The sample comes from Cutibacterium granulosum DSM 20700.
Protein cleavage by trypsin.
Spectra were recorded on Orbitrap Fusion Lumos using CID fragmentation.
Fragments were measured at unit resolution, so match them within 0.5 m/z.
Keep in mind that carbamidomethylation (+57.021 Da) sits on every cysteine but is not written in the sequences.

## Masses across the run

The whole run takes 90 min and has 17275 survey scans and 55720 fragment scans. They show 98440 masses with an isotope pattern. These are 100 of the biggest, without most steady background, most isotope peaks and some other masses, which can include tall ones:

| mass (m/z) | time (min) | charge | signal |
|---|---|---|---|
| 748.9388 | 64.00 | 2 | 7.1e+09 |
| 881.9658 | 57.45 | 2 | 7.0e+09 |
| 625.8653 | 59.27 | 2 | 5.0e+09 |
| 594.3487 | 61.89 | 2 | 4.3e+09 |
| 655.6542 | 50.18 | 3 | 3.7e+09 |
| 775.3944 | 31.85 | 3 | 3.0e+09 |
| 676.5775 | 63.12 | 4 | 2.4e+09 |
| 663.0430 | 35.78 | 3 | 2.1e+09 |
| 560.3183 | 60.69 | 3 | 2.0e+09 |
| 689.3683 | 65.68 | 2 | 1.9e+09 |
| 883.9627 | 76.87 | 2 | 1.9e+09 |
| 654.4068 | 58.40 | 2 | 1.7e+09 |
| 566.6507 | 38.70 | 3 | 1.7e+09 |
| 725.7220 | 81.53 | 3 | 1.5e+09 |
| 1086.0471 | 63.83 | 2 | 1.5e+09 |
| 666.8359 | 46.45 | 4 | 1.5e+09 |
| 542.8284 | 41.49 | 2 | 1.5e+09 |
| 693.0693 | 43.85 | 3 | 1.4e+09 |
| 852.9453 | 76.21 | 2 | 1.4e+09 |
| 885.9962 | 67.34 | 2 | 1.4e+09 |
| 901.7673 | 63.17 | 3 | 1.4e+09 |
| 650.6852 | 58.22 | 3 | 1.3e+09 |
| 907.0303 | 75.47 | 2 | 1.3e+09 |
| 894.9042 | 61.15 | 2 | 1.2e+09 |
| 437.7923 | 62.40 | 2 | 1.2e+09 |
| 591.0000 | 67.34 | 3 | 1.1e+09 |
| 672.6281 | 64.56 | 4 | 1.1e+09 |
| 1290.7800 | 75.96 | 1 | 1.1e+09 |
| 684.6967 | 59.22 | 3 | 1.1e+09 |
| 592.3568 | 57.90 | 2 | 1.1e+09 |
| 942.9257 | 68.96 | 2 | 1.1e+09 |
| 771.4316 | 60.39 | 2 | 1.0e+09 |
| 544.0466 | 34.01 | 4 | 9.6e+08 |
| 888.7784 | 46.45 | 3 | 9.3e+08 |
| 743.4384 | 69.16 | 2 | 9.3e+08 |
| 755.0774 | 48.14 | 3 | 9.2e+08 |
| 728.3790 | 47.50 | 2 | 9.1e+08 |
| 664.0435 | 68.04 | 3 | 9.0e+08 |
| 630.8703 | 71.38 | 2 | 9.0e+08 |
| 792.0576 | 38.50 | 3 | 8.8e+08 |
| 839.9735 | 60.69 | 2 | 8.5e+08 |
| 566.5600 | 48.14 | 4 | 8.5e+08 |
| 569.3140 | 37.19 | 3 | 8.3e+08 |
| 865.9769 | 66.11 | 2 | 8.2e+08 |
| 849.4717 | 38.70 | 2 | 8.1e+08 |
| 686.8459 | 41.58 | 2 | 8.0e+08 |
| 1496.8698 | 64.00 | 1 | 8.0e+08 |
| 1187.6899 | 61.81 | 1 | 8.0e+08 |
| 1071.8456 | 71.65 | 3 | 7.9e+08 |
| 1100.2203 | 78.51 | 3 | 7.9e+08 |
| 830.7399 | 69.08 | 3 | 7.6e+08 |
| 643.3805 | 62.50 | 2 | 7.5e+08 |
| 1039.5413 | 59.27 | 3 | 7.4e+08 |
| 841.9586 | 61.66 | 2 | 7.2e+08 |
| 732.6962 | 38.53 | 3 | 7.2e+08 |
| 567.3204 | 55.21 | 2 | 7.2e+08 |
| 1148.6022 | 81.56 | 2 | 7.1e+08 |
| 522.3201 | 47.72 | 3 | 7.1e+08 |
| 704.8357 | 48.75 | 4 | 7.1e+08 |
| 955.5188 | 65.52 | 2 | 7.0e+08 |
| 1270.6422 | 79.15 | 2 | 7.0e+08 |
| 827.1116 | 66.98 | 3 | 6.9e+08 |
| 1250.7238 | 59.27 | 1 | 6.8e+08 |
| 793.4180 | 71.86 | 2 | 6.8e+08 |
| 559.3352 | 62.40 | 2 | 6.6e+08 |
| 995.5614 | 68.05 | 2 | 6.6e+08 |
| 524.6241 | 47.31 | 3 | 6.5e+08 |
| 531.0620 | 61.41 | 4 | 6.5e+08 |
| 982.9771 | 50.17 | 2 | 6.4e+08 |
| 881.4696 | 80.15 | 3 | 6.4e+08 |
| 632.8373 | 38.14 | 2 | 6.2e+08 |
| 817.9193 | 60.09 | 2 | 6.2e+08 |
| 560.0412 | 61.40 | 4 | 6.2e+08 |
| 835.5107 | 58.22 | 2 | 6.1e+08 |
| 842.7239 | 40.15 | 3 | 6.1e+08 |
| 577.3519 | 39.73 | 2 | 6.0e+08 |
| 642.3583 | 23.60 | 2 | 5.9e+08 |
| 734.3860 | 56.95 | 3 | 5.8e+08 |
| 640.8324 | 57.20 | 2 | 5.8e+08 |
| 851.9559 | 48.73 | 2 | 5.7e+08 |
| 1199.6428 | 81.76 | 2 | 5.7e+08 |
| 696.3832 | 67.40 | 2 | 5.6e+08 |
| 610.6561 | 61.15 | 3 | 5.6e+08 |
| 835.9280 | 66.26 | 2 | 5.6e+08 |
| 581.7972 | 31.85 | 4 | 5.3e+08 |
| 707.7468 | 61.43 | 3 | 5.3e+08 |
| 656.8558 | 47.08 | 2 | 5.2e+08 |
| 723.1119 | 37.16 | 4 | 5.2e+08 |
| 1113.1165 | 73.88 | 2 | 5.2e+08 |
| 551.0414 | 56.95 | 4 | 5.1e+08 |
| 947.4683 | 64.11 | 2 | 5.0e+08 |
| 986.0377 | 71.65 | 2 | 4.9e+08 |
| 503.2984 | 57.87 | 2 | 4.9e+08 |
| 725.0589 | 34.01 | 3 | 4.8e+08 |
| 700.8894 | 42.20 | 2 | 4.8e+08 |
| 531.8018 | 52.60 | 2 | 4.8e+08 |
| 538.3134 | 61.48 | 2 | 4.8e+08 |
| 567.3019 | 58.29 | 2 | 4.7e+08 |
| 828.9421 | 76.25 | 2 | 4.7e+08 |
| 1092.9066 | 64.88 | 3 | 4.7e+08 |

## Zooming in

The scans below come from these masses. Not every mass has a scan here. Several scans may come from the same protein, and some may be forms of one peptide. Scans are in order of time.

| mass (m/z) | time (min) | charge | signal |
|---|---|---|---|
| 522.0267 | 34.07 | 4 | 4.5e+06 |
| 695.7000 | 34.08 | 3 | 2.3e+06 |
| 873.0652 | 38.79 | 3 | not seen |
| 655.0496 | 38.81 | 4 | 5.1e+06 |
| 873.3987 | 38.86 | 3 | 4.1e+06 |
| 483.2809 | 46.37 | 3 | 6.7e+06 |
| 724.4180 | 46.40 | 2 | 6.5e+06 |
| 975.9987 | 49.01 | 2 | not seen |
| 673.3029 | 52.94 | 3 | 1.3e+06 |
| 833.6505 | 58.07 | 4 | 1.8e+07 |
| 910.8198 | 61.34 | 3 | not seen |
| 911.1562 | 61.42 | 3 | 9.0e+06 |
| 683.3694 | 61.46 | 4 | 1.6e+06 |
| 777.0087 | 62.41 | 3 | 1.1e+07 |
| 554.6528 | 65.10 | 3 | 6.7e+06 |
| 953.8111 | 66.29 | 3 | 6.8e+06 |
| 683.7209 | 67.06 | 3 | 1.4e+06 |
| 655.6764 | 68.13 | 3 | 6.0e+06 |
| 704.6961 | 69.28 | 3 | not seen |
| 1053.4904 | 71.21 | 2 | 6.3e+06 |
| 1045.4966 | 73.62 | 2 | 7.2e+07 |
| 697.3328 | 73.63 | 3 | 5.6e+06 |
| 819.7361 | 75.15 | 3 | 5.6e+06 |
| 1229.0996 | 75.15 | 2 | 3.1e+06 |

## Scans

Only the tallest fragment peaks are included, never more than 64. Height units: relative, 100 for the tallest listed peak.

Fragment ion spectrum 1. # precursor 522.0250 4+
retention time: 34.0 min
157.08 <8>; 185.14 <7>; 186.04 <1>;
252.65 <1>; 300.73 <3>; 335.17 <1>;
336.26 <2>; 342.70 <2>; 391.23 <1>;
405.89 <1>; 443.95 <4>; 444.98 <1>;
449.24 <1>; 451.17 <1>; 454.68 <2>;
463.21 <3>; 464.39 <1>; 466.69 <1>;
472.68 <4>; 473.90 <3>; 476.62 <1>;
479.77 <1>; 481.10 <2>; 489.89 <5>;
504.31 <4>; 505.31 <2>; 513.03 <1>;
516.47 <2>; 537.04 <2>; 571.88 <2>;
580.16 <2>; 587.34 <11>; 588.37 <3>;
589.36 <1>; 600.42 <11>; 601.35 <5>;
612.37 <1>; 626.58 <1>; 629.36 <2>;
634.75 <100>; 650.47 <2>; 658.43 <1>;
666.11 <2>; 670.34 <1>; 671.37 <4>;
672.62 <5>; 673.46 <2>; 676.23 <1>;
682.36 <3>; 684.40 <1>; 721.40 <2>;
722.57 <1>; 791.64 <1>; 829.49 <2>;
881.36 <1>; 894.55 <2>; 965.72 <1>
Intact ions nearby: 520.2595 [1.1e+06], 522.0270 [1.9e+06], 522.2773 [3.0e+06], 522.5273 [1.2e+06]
Annotation: y16+++ at 580.16 | y17+++ at 634.75 | b2 at 185.14 | b4 at 504.31 | b9-H2O++ at 463.21 | b12++ or y11++ at 600.42
Call: ALYRPGPMGANAHVLYAQR (near certain, 99%)

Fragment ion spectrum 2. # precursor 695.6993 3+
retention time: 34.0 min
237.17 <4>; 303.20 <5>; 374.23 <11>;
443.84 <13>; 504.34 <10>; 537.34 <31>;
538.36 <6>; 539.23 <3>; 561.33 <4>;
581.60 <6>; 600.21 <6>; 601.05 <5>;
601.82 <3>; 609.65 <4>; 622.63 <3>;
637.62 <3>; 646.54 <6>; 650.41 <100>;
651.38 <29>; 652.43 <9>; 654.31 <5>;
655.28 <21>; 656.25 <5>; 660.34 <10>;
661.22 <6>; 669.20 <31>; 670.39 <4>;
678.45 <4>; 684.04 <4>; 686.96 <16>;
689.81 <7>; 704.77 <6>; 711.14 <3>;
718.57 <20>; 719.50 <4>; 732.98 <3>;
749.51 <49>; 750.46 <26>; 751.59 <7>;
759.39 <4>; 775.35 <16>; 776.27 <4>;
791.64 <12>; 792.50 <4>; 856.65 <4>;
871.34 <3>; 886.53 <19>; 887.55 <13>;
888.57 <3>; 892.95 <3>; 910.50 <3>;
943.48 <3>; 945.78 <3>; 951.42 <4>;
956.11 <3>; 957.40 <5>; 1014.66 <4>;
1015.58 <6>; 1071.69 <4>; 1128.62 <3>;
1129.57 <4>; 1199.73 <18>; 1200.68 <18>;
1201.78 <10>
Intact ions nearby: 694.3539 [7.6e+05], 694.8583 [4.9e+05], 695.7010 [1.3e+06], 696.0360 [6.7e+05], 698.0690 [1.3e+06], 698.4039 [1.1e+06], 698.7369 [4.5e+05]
Annotation: y2 at 303.20 | y3 at 374.23 | y4 at 537.34 | y5 at 650.41 | y6 at 749.51 | y9 at 1071.69 | y15++ at 791.64 | b4 at 504.34 | b9 at 943.48 | b10 at 1014.66 | b11 at 1128.62 | b13++ at 669.20 | b14++ at 718.57 | b15++ at 775.35 | b16++ at 856.65 | b18++ at 956.11 | b8++ or y7++ at 443.84 | y7 or b8 at 886.53 | y11 or b12 at 1199.73 | y4 M+1 at 538.36 | y5 M+1 at 651.38 | y6 M+1 at 750.46
Call: ALYRPGPMGANAHVLYAQR (near certain, 99%)

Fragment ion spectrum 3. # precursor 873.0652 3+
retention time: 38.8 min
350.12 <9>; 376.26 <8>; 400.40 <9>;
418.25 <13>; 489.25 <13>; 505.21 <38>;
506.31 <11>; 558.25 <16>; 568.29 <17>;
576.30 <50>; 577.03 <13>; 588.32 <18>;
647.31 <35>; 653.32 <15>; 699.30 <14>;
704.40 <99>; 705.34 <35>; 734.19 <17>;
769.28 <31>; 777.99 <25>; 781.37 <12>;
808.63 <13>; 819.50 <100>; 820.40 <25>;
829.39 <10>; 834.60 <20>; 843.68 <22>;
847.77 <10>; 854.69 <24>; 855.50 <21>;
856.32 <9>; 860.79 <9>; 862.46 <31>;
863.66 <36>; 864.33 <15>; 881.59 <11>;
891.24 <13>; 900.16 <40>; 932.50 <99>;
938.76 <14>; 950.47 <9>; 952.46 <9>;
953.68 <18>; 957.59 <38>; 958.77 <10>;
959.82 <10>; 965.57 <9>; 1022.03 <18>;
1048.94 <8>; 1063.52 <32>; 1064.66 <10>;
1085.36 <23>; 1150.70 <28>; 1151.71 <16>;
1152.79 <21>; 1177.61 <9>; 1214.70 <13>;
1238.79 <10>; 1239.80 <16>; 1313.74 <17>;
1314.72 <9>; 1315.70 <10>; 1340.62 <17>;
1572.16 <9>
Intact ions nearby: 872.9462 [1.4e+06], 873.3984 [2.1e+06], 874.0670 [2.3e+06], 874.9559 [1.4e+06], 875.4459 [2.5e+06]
Annotation: y3 at 418.25 | y4 at 505.21 | y5 at 576.30 | y6 at 647.31 | y7 at 704.40 | y8 at 819.50 | y9 at 932.50 | y10 at 1063.52 | y11 at 1150.70 | y12 at 1313.74 | y19++ at 1085.36 | b3 at 350.12 | b6 at 699.30 | b10++ at 588.32 | b13++ at 777.99 | b14++ at 843.68 | b15++ at 900.16 | b16++ at 957.59 | b5-H2O at 568.29 | b14-H2O++ at 834.60 | y5-H2O or a5 at 558.25 | b20+++ or b12++ at 734.19 | b15-H2O++ or y16++ at 891.24 | y4 M+1 at 506.31 | y7 M+1 at 705.34 | y8 M+1 at 820.40 | y10 M+1 at 1064.66 | y11 M+1 at 1151.71 | y12 M+1 at 1314.72
Call: SDFVHLHTHTEYSMLDGAASNER (near certain, 99%)

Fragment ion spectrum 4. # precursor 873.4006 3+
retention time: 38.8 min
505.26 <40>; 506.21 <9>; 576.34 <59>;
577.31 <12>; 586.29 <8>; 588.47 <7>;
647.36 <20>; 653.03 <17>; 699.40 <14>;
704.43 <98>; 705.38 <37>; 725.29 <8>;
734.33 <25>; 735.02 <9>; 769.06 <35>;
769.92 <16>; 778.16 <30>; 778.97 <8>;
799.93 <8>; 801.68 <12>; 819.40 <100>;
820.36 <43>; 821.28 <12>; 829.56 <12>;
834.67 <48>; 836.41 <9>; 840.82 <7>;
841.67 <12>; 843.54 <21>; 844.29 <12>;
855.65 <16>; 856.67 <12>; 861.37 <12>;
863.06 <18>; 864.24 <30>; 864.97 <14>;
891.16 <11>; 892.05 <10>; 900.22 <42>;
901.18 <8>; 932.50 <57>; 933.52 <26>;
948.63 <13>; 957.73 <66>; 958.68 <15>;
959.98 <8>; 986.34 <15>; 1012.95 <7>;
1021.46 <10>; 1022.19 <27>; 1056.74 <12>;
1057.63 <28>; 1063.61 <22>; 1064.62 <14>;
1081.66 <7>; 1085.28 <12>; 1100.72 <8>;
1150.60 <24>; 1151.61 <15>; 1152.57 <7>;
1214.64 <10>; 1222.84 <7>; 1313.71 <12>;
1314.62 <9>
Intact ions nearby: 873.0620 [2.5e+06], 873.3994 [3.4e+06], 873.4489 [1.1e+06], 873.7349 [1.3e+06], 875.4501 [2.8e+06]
Annotation: y4 at 505.26 | y5 at 576.34 | y6 at 647.36 | y7 at 704.43 | y8 at 819.40 | y9 at 932.50 | y10 at 1063.61 | y11 at 1150.60 | y12 at 1313.71 | y15++ at 840.82 | y17++ at 959.98 | y19++ at 1085.28 | b5 at 586.29 | b6 at 699.40 | b7 at 836.41 | b10++ at 588.47 | b11++ at 653.03 | b13++ at 778.16 | b14++ at 843.54 | b15++ at 900.22 | b16++ at 957.73 | b17++ at 986.34 | b18++ at 1021.46 | b20++ at 1100.72 | b12-H2O++ at 725.29 | b13-H2O++ at 769.06 | b14-H2O++ at 834.67 | b16-H2O++ at 948.63 | b12++ or b20+++ at 734.33 | y4 M+1 at 506.21 | y5 M+1 at 577.31 | y7 M+1 at 705.38 | y8 M+1 at 820.36 | y9 M+1 at 933.52 | y10 M+1 at 1064.62 | y11 M+1 at 1151.61 | y12 M+1 at 1314.62
Call: SDFVHLHTHTEYSMLDGAASNER via the M+1 peak (near certain, 99%)

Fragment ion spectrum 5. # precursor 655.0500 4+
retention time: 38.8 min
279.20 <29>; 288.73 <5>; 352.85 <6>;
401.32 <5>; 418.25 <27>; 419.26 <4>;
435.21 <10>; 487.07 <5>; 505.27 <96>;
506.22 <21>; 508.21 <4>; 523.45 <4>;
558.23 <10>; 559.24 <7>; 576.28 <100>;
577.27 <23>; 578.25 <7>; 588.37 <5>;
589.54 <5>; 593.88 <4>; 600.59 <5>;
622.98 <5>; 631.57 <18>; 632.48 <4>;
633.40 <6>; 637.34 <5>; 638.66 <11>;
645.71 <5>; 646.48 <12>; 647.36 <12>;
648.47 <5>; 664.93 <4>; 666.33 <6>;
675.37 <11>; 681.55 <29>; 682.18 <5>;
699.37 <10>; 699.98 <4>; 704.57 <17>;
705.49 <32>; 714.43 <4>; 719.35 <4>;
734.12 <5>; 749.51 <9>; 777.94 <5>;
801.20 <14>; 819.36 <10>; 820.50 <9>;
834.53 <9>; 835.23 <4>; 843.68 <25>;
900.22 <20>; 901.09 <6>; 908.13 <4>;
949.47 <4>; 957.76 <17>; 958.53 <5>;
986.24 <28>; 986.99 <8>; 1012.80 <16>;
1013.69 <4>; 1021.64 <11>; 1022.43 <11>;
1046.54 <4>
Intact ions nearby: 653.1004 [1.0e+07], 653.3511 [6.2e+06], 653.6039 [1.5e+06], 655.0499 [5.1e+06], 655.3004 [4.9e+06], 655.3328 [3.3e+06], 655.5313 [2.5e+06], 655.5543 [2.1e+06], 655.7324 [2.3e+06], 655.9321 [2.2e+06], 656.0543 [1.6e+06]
Same neutral mass as scan 3, at another charge and at about the same time. The peaks in common include scan 3's b14++, b15++, b16++, y3, y4, y5, y6 and y8.
Annotation: y3 at 418.25 | y4 at 505.27 | y5 at 576.28 | y5++ at 288.73 | y6 at 647.36 | y7++ at 352.85 | y8 at 819.36 | b6 at 699.37 | b13++ at 777.94 | b14++ at 843.68 | b15++ at 900.22 | b16++ at 957.76 | b16+++ at 638.66 | b17++ at 986.24 | b18++ at 1021.64 | b14-H2O++ at 834.53 | y5-H2O or a5 at 558.23 | y3 M+1 at 419.26 | y4 M+1 at 506.22 | y5 M+1 at 577.27 | y6 M+1 at 648.47
Call: SDFVHLHTHTEYSMLDGAASNER (near certain, 99%)

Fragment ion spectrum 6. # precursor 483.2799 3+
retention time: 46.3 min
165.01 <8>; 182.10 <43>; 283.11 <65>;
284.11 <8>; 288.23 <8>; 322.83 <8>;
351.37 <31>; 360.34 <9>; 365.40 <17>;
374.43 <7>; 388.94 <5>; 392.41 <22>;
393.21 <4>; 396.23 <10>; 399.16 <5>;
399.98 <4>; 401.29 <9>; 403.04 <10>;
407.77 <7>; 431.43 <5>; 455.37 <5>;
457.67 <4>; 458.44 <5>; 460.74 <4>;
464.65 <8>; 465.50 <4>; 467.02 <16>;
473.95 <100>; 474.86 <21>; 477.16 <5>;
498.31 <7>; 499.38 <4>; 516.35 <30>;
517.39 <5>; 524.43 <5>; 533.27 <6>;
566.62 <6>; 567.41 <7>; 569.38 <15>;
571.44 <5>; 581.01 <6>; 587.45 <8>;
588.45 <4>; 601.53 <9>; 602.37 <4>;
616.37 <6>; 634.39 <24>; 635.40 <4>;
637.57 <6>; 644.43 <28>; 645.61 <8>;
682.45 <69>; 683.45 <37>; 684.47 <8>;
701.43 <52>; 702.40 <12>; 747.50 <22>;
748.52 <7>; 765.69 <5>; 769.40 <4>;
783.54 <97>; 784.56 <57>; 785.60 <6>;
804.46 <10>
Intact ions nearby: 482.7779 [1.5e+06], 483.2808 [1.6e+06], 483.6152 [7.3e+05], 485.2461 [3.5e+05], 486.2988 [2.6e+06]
Annotation: y2 at 288.23 | y3 at 401.29 | y4 at 516.35 | y5 at 587.45 | y6 at 644.43 | y6++ at 322.83 | y7 at 701.43 | y7++ at 351.37 | y8++ at 407.77 | b5 at 533.27 | b6 at 634.39 | b7 at 747.50 | b7++ at 374.43 | b8 at 804.46 | b8++ at 403.04 | b9++ at 431.43 | b10++ at 467.02 | b11++ at 524.43 | b12++ at 581.01 | b13++ at 637.57 | y4-H2O at 498.31 | y5-H2O at 569.38 | b6-H2O at 616.37 | b7-H2O++ at 365.40 | y4 M+1 at 517.39 | b6 M+1 at 635.40 | y6 M+1 at 645.61 | y7 M+1 at 702.40 | b7 M+1 at 748.52
Call: KLAGYTLGGADLLR (near certain, 99%)

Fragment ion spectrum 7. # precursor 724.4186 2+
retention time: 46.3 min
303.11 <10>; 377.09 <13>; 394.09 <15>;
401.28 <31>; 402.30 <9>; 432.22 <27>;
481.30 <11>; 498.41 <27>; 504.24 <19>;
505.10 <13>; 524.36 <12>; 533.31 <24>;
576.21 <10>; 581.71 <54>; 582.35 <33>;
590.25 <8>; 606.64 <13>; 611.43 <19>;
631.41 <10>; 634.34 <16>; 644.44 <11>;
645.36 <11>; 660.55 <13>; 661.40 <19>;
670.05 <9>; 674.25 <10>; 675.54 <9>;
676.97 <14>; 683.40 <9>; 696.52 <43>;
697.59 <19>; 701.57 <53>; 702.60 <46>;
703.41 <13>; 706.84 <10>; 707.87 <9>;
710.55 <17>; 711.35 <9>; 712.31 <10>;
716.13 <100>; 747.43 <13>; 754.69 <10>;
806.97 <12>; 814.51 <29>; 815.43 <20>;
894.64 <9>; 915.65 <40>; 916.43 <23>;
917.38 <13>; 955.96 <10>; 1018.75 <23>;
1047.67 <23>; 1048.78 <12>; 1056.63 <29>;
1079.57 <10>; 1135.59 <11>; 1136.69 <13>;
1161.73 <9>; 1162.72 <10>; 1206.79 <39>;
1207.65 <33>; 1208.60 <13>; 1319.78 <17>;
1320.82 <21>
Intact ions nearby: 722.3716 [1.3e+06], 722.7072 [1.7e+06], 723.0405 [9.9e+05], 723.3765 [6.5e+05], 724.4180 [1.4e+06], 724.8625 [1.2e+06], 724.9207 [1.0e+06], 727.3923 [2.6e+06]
Same neutral mass as scan 6, in a different charge state and at about the same time. Recurring here: that scan's b5, b6, b7, y3, y6 and y7.
Annotation: y3 at 401.28 | y6 at 644.44 | y7 at 701.57 | y8 at 814.51 | y9 at 915.65 | y11 at 1135.59 | y12 at 1206.79 | y13 at 1319.78 | y13++ at 660.55 | b5 at 533.31 | b6 at 634.34 | b7 at 747.43 | b11 at 1047.67 | y4-H2O at 498.41 | y3 M+1 at 402.30 | b11 M+1 at 1048.78 | y12 M+1 at 1207.65
Call: KLAGYTLGGADLLR (near certain, 99%)

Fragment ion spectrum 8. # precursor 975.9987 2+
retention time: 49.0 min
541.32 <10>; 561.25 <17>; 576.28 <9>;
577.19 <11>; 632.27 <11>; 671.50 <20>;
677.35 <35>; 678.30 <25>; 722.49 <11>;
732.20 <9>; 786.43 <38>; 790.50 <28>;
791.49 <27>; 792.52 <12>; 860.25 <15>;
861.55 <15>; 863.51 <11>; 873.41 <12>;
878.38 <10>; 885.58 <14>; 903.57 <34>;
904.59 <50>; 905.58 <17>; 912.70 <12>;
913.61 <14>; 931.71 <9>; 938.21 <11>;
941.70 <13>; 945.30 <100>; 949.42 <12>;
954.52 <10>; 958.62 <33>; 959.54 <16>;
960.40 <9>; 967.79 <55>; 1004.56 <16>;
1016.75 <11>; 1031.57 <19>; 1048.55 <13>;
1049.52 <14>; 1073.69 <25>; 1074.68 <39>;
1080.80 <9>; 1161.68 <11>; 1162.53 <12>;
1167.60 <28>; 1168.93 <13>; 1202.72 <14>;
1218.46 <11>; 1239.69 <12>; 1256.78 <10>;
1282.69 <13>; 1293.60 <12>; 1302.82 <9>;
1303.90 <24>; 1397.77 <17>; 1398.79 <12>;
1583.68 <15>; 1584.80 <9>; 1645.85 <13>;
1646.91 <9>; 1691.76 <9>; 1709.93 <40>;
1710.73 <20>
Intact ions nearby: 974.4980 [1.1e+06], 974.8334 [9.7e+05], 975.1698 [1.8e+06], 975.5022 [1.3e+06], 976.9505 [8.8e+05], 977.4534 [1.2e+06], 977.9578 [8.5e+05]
Annotation: y6 at 576.28 | y7 at 677.35 | y8 at 790.50 | y9 at 903.57 | y10 at 1016.75 | y11 at 1073.69 | y13 at 1302.82 | b8 at 878.38 | b10 at 1048.55 | b11 at 1161.68 | y9-H2O at 885.58 | b8-NH3 at 861.55 | b10-NH3 at 1031.57 | b12-H2O at 1256.78 | a7 at 722.49
Call: TDTTTETQGIILTDAATAK (very likely, 90%)

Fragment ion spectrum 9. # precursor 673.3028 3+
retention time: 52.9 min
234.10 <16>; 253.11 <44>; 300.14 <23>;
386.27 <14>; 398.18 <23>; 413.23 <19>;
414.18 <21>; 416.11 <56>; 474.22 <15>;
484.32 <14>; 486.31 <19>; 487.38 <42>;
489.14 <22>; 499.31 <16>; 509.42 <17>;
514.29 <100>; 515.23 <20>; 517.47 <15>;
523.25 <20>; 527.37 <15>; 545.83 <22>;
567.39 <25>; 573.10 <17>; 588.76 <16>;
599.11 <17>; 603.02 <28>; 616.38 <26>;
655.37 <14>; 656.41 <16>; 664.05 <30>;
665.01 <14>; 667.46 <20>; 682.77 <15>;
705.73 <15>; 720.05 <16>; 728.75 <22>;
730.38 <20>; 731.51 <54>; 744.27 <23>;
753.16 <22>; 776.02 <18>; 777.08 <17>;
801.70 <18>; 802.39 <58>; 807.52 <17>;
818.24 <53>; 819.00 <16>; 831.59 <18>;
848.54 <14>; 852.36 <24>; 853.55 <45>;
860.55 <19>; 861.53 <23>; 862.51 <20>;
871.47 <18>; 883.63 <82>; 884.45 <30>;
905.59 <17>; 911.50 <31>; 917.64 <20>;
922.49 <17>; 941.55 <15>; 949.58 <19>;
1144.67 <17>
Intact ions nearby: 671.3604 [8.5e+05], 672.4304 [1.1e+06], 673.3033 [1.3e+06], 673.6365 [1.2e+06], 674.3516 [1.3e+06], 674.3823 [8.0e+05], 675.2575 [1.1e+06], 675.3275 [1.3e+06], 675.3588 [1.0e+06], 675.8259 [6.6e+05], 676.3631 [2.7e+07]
Annotation: y4 at 514.29 | y7 at 807.52 | y9++ at 527.37 | y12++ at 728.75 | y14++ at 883.63 | b2 at 253.11 | b3 at 416.11 | b6 at 852.36 | b12++ at 753.16 | b3-H2O at 398.18 | b13++ or y13++ at 801.70 | y8 or b15++ at 922.49 | precursor-H2O+++ at 667.46 | y4 M+1 at 515.23
Call: DHYFCELMDHGVPIER (near certain, 99%)

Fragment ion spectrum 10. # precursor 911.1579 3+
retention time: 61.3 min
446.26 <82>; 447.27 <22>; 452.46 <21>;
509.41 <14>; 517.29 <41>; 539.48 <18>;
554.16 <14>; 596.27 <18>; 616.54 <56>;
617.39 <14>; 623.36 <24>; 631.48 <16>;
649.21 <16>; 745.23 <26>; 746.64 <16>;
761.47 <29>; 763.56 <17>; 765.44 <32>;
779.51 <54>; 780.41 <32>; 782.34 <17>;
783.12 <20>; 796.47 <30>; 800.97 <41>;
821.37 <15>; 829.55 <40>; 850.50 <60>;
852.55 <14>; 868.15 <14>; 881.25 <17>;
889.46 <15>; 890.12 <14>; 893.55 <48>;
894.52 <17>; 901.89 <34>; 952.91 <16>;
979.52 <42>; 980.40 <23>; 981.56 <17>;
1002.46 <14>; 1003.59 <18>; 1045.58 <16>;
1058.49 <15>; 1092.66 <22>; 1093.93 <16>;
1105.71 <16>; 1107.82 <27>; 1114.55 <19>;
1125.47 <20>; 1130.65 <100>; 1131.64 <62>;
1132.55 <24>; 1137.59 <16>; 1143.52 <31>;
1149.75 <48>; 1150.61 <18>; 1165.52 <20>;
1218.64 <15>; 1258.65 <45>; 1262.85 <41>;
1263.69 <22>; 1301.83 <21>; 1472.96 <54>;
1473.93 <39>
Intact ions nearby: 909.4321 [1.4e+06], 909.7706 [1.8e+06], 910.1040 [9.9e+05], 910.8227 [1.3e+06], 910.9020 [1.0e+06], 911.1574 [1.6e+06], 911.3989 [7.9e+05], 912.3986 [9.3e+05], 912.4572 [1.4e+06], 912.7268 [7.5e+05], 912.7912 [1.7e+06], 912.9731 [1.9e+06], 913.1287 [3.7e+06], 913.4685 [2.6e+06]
Annotation: y4 at 446.26 | y5 at 517.29 | y6 at 616.54 | y7 at 779.51 | y8 at 850.50 | y9 at 979.52 | y10 at 1092.66 | y11 at 1149.75 | y12 at 1262.85 | y14 at 1472.96 | y15++ at 800.97 | y24++ at 1301.83 | b7 at 821.37 | b10 at 1130.65 | b11 at 1258.65 | b19++ at 1058.49 | b20++ at 1107.82 | b21++ at 1143.52 | y7-H2O at 761.47 | a9 or y19-H2O++ at 1003.59 | y4 M+1 at 447.27 | y6 M+1 at 617.39 | y7 M+1 at 780.41 | y9 M+1 at 980.40 | b10 M+1 at 1131.64 | y11 M+1 at 1150.61 | y12 M+1 at 1263.69 | y14 M+1 at 1473.93
Call: KYDGNENPLVKPIIGIEAYVAPSSR via the M+1 peak (near certain, 98%)

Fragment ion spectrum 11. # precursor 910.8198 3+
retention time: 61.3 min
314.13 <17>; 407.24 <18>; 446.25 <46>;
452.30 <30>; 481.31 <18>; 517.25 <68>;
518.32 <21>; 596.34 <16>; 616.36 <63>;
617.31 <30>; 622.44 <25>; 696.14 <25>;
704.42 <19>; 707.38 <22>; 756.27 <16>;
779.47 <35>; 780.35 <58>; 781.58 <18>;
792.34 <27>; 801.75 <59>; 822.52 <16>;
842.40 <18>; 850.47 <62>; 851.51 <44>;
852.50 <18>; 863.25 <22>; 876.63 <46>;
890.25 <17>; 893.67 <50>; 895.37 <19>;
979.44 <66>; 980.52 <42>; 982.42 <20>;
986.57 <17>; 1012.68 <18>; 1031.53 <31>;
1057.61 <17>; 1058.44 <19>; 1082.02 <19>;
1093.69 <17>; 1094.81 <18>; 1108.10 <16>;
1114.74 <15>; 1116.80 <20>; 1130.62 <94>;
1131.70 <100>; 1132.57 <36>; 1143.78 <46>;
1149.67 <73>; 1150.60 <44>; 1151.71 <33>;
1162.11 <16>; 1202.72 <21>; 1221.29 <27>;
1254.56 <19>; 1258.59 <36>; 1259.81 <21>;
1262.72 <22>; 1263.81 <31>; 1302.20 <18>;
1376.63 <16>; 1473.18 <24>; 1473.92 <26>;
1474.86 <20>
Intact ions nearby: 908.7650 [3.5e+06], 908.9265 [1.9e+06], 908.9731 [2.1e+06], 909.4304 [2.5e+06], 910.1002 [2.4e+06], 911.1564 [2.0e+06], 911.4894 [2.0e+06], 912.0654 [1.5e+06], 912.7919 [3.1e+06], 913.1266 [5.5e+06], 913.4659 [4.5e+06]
Annotation: y4 at 446.25 | y5 at 517.25 | y6 at 616.36 | y7 at 779.47 | y8 at 850.47 | y9 at 979.44 | y11 at 1149.67 | y12 at 1262.72 | y19++ at 1012.68 | b3 at 407.24 | b6 at 707.38 | b9 at 1031.53 | b10 at 1130.62 | b11 at 1258.59 | b16++ at 876.63 | b19++ at 1058.44 | y5 M+1 at 518.32 | y6 M+1 at 617.31 | y8 M+1 at 851.51 | y9 M+1 at 980.52 | y11 M+1 at 1150.60
Call: KYDGNENPLVKPIIGIEAYVAPSSR (near certain, 99%)

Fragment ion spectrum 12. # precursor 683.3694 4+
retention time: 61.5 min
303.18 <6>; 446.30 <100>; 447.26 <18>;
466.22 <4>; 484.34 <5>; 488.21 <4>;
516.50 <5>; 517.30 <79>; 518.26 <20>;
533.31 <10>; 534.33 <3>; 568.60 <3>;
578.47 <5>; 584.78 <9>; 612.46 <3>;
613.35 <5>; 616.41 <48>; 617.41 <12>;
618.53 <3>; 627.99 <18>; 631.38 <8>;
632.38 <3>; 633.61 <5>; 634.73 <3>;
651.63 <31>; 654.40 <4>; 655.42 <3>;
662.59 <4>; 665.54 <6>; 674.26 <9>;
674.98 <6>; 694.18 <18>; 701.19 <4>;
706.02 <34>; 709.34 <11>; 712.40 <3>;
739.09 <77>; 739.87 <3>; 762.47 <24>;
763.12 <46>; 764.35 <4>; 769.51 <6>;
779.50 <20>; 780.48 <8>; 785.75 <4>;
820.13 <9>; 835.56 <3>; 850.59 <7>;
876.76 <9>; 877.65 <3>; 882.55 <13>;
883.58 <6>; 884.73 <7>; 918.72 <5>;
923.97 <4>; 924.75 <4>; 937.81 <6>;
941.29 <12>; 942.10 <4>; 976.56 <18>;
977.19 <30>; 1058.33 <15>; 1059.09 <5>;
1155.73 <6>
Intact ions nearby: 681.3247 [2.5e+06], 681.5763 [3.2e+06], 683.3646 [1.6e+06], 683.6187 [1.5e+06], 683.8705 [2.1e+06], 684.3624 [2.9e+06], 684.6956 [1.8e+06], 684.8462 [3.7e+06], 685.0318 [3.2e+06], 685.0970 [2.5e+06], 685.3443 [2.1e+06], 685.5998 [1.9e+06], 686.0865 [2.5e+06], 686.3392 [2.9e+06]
The same neutral mass as scan 11, at another charge and at about the same time. Shared peaks include scan 11's b16++, b19++, y4, y5, y6 and y7.
Annotation: y4 at 446.30 | y5 at 517.30 | y6 at 616.41 | y7 at 779.50 | b5 at 578.47 | b15++ at 820.13 | b16++ at 876.76 | b16+++ at 584.78 | b17++ at 941.29 | b17+++ at 627.99 | b18++ at 976.56 | b18+++ at 651.63 | b19++ at 1058.33 | b19+++ at 706.02 | b20+++ at 739.09 | y7-NH3 or b21+++ at 762.47 | y4 M+1 at 447.26 | y5 M+1 at 518.26 | y6 M+1 at 617.41 | y7 M+1 at 780.48
Call: KYDGNENPLVKPIIGIEAYVAPSSR (near certain, 99%)

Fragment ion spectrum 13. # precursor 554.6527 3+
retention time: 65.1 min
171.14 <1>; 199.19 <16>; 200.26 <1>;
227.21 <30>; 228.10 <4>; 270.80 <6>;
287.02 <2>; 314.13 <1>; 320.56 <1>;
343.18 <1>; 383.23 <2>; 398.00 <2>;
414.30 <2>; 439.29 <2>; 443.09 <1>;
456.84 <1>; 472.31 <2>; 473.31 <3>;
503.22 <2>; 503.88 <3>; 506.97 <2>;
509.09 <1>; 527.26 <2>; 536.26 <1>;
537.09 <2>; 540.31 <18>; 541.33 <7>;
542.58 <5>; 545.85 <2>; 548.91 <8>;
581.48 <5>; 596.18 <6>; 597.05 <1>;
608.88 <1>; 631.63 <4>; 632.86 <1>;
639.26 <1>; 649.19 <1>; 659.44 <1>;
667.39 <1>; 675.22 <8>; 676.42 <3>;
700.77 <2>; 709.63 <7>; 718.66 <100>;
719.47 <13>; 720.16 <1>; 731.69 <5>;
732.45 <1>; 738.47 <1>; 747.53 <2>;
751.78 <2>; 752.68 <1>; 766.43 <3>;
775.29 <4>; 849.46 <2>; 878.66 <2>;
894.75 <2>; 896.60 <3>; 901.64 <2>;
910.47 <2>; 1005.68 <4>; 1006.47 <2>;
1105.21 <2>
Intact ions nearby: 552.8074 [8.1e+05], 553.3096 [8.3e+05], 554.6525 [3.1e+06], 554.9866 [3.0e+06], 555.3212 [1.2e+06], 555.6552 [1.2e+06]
Annotation: y4 at 540.31 | y4++ at 270.80 | y10++ at 596.18 | y11++ at 631.63 | y12++ at 675.22 | y13++ at 718.66 | y14++ at 775.29 | b2 at 227.21 | b10-H2O at 1005.68 | a2 at 199.19 | precursor-H2O+++ at 548.91 | y4 M+1 at 541.33
Call: ILSSAPLLDLVPMHR (near certain, 99%)

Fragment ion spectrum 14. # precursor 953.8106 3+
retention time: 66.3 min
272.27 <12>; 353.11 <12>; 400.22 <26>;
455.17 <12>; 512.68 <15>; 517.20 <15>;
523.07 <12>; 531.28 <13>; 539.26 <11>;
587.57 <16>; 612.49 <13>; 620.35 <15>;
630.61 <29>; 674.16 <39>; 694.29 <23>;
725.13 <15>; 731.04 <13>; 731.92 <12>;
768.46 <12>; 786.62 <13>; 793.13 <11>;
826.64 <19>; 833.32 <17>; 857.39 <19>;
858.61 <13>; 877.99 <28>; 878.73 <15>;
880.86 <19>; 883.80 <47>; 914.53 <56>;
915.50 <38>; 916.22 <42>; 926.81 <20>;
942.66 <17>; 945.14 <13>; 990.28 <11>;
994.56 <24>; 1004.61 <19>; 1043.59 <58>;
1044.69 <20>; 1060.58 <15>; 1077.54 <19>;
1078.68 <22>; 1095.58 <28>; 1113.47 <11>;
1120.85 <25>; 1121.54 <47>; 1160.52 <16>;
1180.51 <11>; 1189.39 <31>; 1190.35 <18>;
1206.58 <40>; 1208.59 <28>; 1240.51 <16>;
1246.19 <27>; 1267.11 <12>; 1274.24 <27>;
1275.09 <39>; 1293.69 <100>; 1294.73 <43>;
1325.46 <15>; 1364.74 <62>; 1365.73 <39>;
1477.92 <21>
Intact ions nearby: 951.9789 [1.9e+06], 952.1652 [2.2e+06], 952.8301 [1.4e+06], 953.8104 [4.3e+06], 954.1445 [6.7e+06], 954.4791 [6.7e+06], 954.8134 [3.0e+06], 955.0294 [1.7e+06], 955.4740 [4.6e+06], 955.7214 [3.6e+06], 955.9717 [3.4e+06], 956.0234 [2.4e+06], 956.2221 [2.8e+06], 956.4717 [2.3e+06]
Annotation: y2 at 272.27 | y3 at 400.22 | y4 at 531.28 | y5 at 694.29 | y6 at 857.39 | y7 at 914.53 | y8 at 1043.59 | y9 at 1206.58 | y10 at 1293.69 | y11 at 1364.74 | y14++ at 826.64 | y19++ at 1120.85 | y20++ at 1189.39 | y22++ at 1274.24 | y23+++ at 883.80 | y24+++ at 916.22 | b6 at 620.35 | b9 at 994.56 | b10 at 1095.58 | b11 at 1208.59 | b4-NH3 at 353.11 | b10-H2O at 1077.54 | y12 or b14-H2O at 1477.92 | y7 M+1 at 915.50 | y8 M+1 at 1044.69 | y11 M+1 at 1365.73
Call: NPTGLHNLFTLSSLASYEGYYMKPR (near certain, 99%)

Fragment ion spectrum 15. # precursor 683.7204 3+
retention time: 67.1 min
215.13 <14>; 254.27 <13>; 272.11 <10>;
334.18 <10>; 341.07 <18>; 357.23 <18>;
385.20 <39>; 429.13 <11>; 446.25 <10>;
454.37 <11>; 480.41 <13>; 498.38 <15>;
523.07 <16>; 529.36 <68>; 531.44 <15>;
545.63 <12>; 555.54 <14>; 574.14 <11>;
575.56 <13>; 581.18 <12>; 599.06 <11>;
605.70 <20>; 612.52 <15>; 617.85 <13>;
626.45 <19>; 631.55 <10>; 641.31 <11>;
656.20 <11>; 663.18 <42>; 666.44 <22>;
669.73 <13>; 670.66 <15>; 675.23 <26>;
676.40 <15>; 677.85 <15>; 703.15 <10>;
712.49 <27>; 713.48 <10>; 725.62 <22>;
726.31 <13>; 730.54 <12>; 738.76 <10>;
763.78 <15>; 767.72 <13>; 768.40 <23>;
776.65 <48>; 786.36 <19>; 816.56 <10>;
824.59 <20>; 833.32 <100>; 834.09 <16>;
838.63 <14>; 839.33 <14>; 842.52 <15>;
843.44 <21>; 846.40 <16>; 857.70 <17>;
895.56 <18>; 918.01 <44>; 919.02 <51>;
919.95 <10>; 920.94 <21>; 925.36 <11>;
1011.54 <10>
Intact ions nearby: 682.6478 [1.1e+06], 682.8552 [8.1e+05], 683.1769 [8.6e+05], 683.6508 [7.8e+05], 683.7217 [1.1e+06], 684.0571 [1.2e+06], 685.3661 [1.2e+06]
Annotation: y11++ at 663.18 | y12++ at 712.49 | y13++ at 776.65 | y14++ at 833.32 | y16++ at 918.01 | b2 at 215.13 | b3 at 272.11 | b4 at 385.20 | b5 at 498.38 | b6 at 626.45 | b7 at 725.62 | b3-H2O at 254.27 | b5-H2O at 480.41
Call: LTGIIQVNPLEHGLLFER (very likely, 85%); or none of these (long shot, 15%)

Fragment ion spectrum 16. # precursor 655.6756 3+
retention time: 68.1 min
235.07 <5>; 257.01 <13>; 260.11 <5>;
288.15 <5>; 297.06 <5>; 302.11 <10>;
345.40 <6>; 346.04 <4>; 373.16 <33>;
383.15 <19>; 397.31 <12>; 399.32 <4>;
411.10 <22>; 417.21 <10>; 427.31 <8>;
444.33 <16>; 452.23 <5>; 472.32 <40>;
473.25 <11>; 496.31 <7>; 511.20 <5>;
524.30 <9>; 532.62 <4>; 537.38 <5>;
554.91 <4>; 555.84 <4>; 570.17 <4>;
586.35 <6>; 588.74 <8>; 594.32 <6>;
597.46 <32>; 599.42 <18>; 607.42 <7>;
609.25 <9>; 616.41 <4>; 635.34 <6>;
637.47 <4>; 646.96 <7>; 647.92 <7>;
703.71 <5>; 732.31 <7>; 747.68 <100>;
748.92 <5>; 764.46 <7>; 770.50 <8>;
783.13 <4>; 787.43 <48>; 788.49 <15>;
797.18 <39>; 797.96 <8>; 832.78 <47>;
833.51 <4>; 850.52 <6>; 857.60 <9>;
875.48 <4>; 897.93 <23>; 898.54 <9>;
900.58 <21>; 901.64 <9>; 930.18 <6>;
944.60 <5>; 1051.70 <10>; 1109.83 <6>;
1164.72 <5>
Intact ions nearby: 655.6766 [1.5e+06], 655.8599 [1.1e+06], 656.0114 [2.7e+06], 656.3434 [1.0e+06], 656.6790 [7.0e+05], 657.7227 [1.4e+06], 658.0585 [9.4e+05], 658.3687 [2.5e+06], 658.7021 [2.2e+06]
Annotation: y8++ at 452.23 | y10++ at 537.38 | y13++ at 747.68 | y14++ at 797.18 | y15++ at 832.78 | y16++ at 897.93 | y16+++ at 599.42 | b3 at 302.11 | b4 at 373.16 | b5 at 472.32 | b6 at 635.34 | b7 at 764.46 | y3-NH3 at 399.32 | y7-H2O at 770.50 | b8-NH3 at 875.48 | y12+++ or a5 at 444.33 | b5 M+1 at 473.25
Call: GLMAVYEQAVDAATELKR (near certain, 98%)

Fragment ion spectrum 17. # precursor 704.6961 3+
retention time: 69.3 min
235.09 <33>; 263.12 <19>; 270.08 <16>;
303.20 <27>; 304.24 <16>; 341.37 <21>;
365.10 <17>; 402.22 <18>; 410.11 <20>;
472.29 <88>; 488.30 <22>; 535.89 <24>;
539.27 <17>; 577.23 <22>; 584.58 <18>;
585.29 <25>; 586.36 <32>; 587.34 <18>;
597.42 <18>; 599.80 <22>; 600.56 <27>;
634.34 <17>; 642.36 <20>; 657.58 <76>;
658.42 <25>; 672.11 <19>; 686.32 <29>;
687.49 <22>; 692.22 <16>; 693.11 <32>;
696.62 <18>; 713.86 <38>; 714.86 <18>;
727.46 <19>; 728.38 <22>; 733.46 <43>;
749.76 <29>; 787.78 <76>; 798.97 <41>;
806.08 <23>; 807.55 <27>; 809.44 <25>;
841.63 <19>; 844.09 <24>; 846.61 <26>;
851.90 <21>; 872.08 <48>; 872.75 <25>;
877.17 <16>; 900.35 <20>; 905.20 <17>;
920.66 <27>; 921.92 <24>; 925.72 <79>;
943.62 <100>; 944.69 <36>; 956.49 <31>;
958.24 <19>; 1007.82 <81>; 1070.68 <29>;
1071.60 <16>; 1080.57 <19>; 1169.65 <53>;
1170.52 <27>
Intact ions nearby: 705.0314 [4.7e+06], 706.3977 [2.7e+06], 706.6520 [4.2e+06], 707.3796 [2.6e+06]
Annotation: y2 at 303.20 | y4 at 577.23 | y6 at 733.46 | y7 at 846.61 | y8 at 943.62 | y8++ at 472.29 | y10++ at 599.80 | y11++ at 657.58 | y12++ at 713.86 | y13++ at 787.78 | y14++ at 851.90 | y15++ at 925.72 | b2 at 263.12 | b3 at 410.11 | b4 at 539.27 | b5 at 686.32 | b8 at 1070.68 | b8++ at 535.89 | b9 at 1169.65 | b9++ at 585.29 | a2 at 235.09 | y8 M+1 at 944.69 | b8 M+1 at 1071.60 | b9 M+1 at 1170.52
Call: DFFEFLDRVPLGVCNKR (near certain, 99%)

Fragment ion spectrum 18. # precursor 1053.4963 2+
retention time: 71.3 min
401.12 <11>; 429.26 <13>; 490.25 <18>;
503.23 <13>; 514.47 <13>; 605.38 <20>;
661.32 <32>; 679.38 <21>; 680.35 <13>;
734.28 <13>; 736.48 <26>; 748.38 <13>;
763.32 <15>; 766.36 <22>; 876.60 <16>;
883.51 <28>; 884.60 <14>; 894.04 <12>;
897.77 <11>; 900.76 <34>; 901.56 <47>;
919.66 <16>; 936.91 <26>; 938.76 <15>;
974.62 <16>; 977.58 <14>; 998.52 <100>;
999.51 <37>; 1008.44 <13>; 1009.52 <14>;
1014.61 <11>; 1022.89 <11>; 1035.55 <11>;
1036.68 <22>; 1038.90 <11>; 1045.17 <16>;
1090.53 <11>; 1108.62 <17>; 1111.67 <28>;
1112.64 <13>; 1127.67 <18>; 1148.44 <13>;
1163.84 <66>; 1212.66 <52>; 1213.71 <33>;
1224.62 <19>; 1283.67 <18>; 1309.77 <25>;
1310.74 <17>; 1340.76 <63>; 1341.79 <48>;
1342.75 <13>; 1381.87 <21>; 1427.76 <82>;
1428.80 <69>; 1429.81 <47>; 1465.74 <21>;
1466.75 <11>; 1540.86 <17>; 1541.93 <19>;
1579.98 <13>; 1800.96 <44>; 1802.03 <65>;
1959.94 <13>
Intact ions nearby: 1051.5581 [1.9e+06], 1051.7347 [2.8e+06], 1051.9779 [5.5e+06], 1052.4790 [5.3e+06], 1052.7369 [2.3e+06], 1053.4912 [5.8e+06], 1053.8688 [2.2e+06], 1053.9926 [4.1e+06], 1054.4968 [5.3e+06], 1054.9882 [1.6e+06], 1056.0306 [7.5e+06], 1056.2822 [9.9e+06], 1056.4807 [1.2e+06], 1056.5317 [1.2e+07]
Annotation: y4 at 490.25 | y5 at 605.38 | y6 at 736.48 | y7 at 883.51 | y8 at 998.52 | y9 at 1111.67 | y10 at 1212.66 | y11 at 1283.67 | y12 at 1340.76 | y13 at 1427.76 | y14 at 1540.86 | y16 at 1800.96 | b6 at 679.38 | b7 at 766.36 | b11 at 1108.62 | b18 at 1959.94 | b6-H2O at 661.32 | b7-H2O at 748.38 | b10-H2O at 977.58 | b11-H2O at 1090.53 | y7 M+1 at 884.60 | y8 M+1 at 999.51 | y9 M+1 at 1112.64 | y10 M+1 at 1213.71 | y12 M+1 at 1341.79 | y13 M+1 at 1428.80 | y14 M+1 at 1541.93
Call: M[Oxidation]SAPYLSGATIDFMDTIEK (near certain, 99%)

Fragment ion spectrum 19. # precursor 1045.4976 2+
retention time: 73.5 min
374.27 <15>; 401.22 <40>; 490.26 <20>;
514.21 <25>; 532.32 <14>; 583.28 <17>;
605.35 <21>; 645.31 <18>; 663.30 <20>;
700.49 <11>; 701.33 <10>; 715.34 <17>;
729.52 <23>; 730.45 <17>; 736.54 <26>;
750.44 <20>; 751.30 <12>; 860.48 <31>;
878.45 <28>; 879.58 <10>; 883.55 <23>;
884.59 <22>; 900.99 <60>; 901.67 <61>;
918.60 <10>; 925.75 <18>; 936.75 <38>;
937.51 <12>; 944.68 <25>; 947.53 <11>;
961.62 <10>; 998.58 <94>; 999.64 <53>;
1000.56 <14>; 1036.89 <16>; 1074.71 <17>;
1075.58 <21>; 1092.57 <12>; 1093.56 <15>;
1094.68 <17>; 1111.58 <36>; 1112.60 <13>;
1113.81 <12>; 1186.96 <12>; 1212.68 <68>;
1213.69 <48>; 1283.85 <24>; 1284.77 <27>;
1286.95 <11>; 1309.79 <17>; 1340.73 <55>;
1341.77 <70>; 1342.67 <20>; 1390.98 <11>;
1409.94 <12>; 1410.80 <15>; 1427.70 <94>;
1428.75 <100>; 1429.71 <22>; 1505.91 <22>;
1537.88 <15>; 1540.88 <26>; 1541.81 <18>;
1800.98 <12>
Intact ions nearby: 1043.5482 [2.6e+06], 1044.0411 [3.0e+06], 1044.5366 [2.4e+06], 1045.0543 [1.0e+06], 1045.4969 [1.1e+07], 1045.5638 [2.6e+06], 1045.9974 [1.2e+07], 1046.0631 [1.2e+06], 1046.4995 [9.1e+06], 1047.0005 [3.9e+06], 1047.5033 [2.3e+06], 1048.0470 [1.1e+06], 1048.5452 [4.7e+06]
Compared with scan 18, the neutral mass is about 16.00 Da lighter. Recurring here: that scan's y8, y9, y10, y11, y12, y13, y14 and y16. Moved by the same mass: scan 18's b6 to 663.30, b7 to 750.44, b11 to 1092.57.
Annotation: y4 at 490.26 | y5 at 605.35 | y6 at 736.54 | y7 at 883.55 | y8 at 998.58 | y9 at 1111.58 | y10 at 1212.68 | y11 at 1283.85 | y12 at 1340.73 | y13 at 1427.70 | y14 at 1540.88 | y16 at 1800.98 | y16++ at 900.99 | y17++ at 936.75 | b6 at 663.30 | b7 at 750.44 | b9 at 878.45 | b11 at 1092.57 | y13-NH3 at 1410.80 | b5-H2O at 532.32 | b6-H2O at 645.31 | b9-H2O at 860.48 | b10-H2O at 961.62 | b11-H2O at 1074.71 | precursor-H2O++ at 1036.89 | b7 M+1 at 751.30 | b9 M+1 at 879.58 | y8 M+1 at 999.64 | y9 M+1 at 1112.60 | y10 M+1 at 1213.69 | y13 M+1 at 1428.75 | y14 M+1 at 1541.81
Call: MSAPYLSGATIDFMDTIEK (near certain, 99%)

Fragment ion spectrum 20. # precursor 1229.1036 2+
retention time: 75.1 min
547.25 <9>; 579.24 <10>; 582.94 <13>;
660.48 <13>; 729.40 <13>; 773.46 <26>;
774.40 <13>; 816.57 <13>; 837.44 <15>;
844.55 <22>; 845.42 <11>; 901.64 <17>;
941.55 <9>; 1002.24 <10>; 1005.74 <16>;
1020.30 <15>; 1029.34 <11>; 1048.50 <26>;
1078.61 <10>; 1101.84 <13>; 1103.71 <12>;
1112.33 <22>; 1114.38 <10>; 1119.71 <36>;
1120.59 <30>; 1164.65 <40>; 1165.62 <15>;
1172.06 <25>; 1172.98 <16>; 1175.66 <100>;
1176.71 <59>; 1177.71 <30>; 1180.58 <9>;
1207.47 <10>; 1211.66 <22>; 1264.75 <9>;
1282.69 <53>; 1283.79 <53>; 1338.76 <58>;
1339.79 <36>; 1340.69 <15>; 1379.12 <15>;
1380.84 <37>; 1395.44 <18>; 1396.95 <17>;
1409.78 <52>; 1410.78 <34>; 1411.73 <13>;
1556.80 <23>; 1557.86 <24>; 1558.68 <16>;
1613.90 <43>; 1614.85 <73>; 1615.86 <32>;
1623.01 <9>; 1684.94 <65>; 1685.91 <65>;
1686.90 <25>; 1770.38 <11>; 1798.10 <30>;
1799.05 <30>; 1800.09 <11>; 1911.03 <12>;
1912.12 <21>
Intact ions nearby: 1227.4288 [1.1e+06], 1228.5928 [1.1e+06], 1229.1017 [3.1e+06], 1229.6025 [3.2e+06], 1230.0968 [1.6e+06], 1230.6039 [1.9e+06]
Annotation: y7 at 837.44 | y9 at 1078.61 | y10 at 1175.66 | y11 at 1338.76 | y12 at 1409.78 | y13 at 1556.80 | y14 at 1613.90 | y15 at 1684.94 | y16 at 1798.10 | y17 at 1911.03 | b5 at 547.25 | b6 at 660.48 | b7 at 773.46 | b8 at 844.55 | b9 at 901.64 | b10 at 1048.50 | b11 at 1119.71 | b12 at 1282.69 | b18++ at 1005.74 | b12-H2O at 1264.75 | a8 at 816.57 | b7 M+1 at 774.40 | b8 M+1 at 845.42 | b11 M+1 at 1120.59 | y10 M+1 at 1176.71 | b12 M+1 at 1283.79 | y11 M+1 at 1339.79 | y12 M+1 at 1410.78 | y13 M+1 at 1557.86 | y15 M+1 at 1685.91 | y16 M+1 at 1799.05
Call: DKDGMIIAGFAYPQLEEMGLMK (near certain, 99%)

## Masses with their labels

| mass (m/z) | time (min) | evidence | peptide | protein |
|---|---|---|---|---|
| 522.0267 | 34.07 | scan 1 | ALYRPGPMGANAHVLYAQR | dnaE |
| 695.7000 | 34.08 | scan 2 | ALYRPGPMGANAHVLYAQR | dnaE |
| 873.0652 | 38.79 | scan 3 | SDFVHLHTHTEYSMLDGAASNER | dnaE |
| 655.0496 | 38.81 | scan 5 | SDFVHLHTHTEYSMLDGAASNER | dnaE |
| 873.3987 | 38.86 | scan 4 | SDFVHLHTHTEYSMLDGAASNER via the M+1 peak | dnaE |
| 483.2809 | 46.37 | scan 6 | KLAGYTLGGADLLR | dnaE |
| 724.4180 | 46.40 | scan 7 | KLAGYTLGGADLLR | dnaE |
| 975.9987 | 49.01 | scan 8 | TDTTTETQGIILTDAATAK | Iron binding protein from the HesB_IscA_SufA family protein (U1EVX7) |
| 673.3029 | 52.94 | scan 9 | DHYFCELMDHGVPIER | dnaE |
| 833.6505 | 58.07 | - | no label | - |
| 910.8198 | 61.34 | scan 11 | KYDGNENPLVKPIIGIEAYVAPSSR | dnaE |
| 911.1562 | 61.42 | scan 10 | KYDGNENPLVKPIIGIEAYVAPSSR via the M+1 peak | dnaE |
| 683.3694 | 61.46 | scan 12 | KYDGNENPLVKPIIGIEAYVAPSSR | dnaE |
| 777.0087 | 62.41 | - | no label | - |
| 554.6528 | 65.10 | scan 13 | ILSSAPLLDLVPMHR | dnaE |
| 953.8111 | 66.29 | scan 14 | NPTGLHNLFTLSSLASYEGYYMKPR | dnaE |
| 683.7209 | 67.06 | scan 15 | LTGIIQVNPLEHGLLFER | dnaE |
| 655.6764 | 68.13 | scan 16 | GLMAVYEQAVDAATELKR | dnaE |
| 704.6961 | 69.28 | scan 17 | DFFEFLDRVPLGVCNKR | dnaE |
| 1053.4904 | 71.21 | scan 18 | M[Oxidation]SAPYLSGATIDFMDTIEK | Iron binding protein from the HesB_IscA_SufA family protein (U1EVX7) |
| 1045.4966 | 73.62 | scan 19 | MSAPYLSGATIDFMDTIEK | Iron binding protein from the HesB_IscA_SufA family protein (U1EVX7) |
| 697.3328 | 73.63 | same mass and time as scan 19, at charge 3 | MSAPYLSGATIDFMDTIEK | Iron binding protein from the HesB_IscA_SufA family protein (U1EVX7) |
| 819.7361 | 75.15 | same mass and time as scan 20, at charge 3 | DKDGMIIAGFAYPQLEEMGLMK | dnaE |
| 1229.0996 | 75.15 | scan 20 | DKDGMIIAGFAYPQLEEMGLMK | dnaE |

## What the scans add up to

- Scans 1, 2, 3, 4, 5, 6, 7, 9, 10, 11, 12, 13, 14, 15, 16, 17 and 20: 11 peptides of DNA polymerase III subunit alpha (dnaE, U1GIW5). These scans cover residues 4-26, 59-83, 124-148, 198-213, 401-418, 554-568, 570-591, 670-688, 729-742, 893-909 and 929-946 of its 1191 residues.
- Scans 8, 18 and 19: 2 peptides of Iron binding protein from the HesB_IscA_SufA family protein (H641_07247, U1EVX7). These scans cover residues 2-20 and 76-94 of its 115 residues.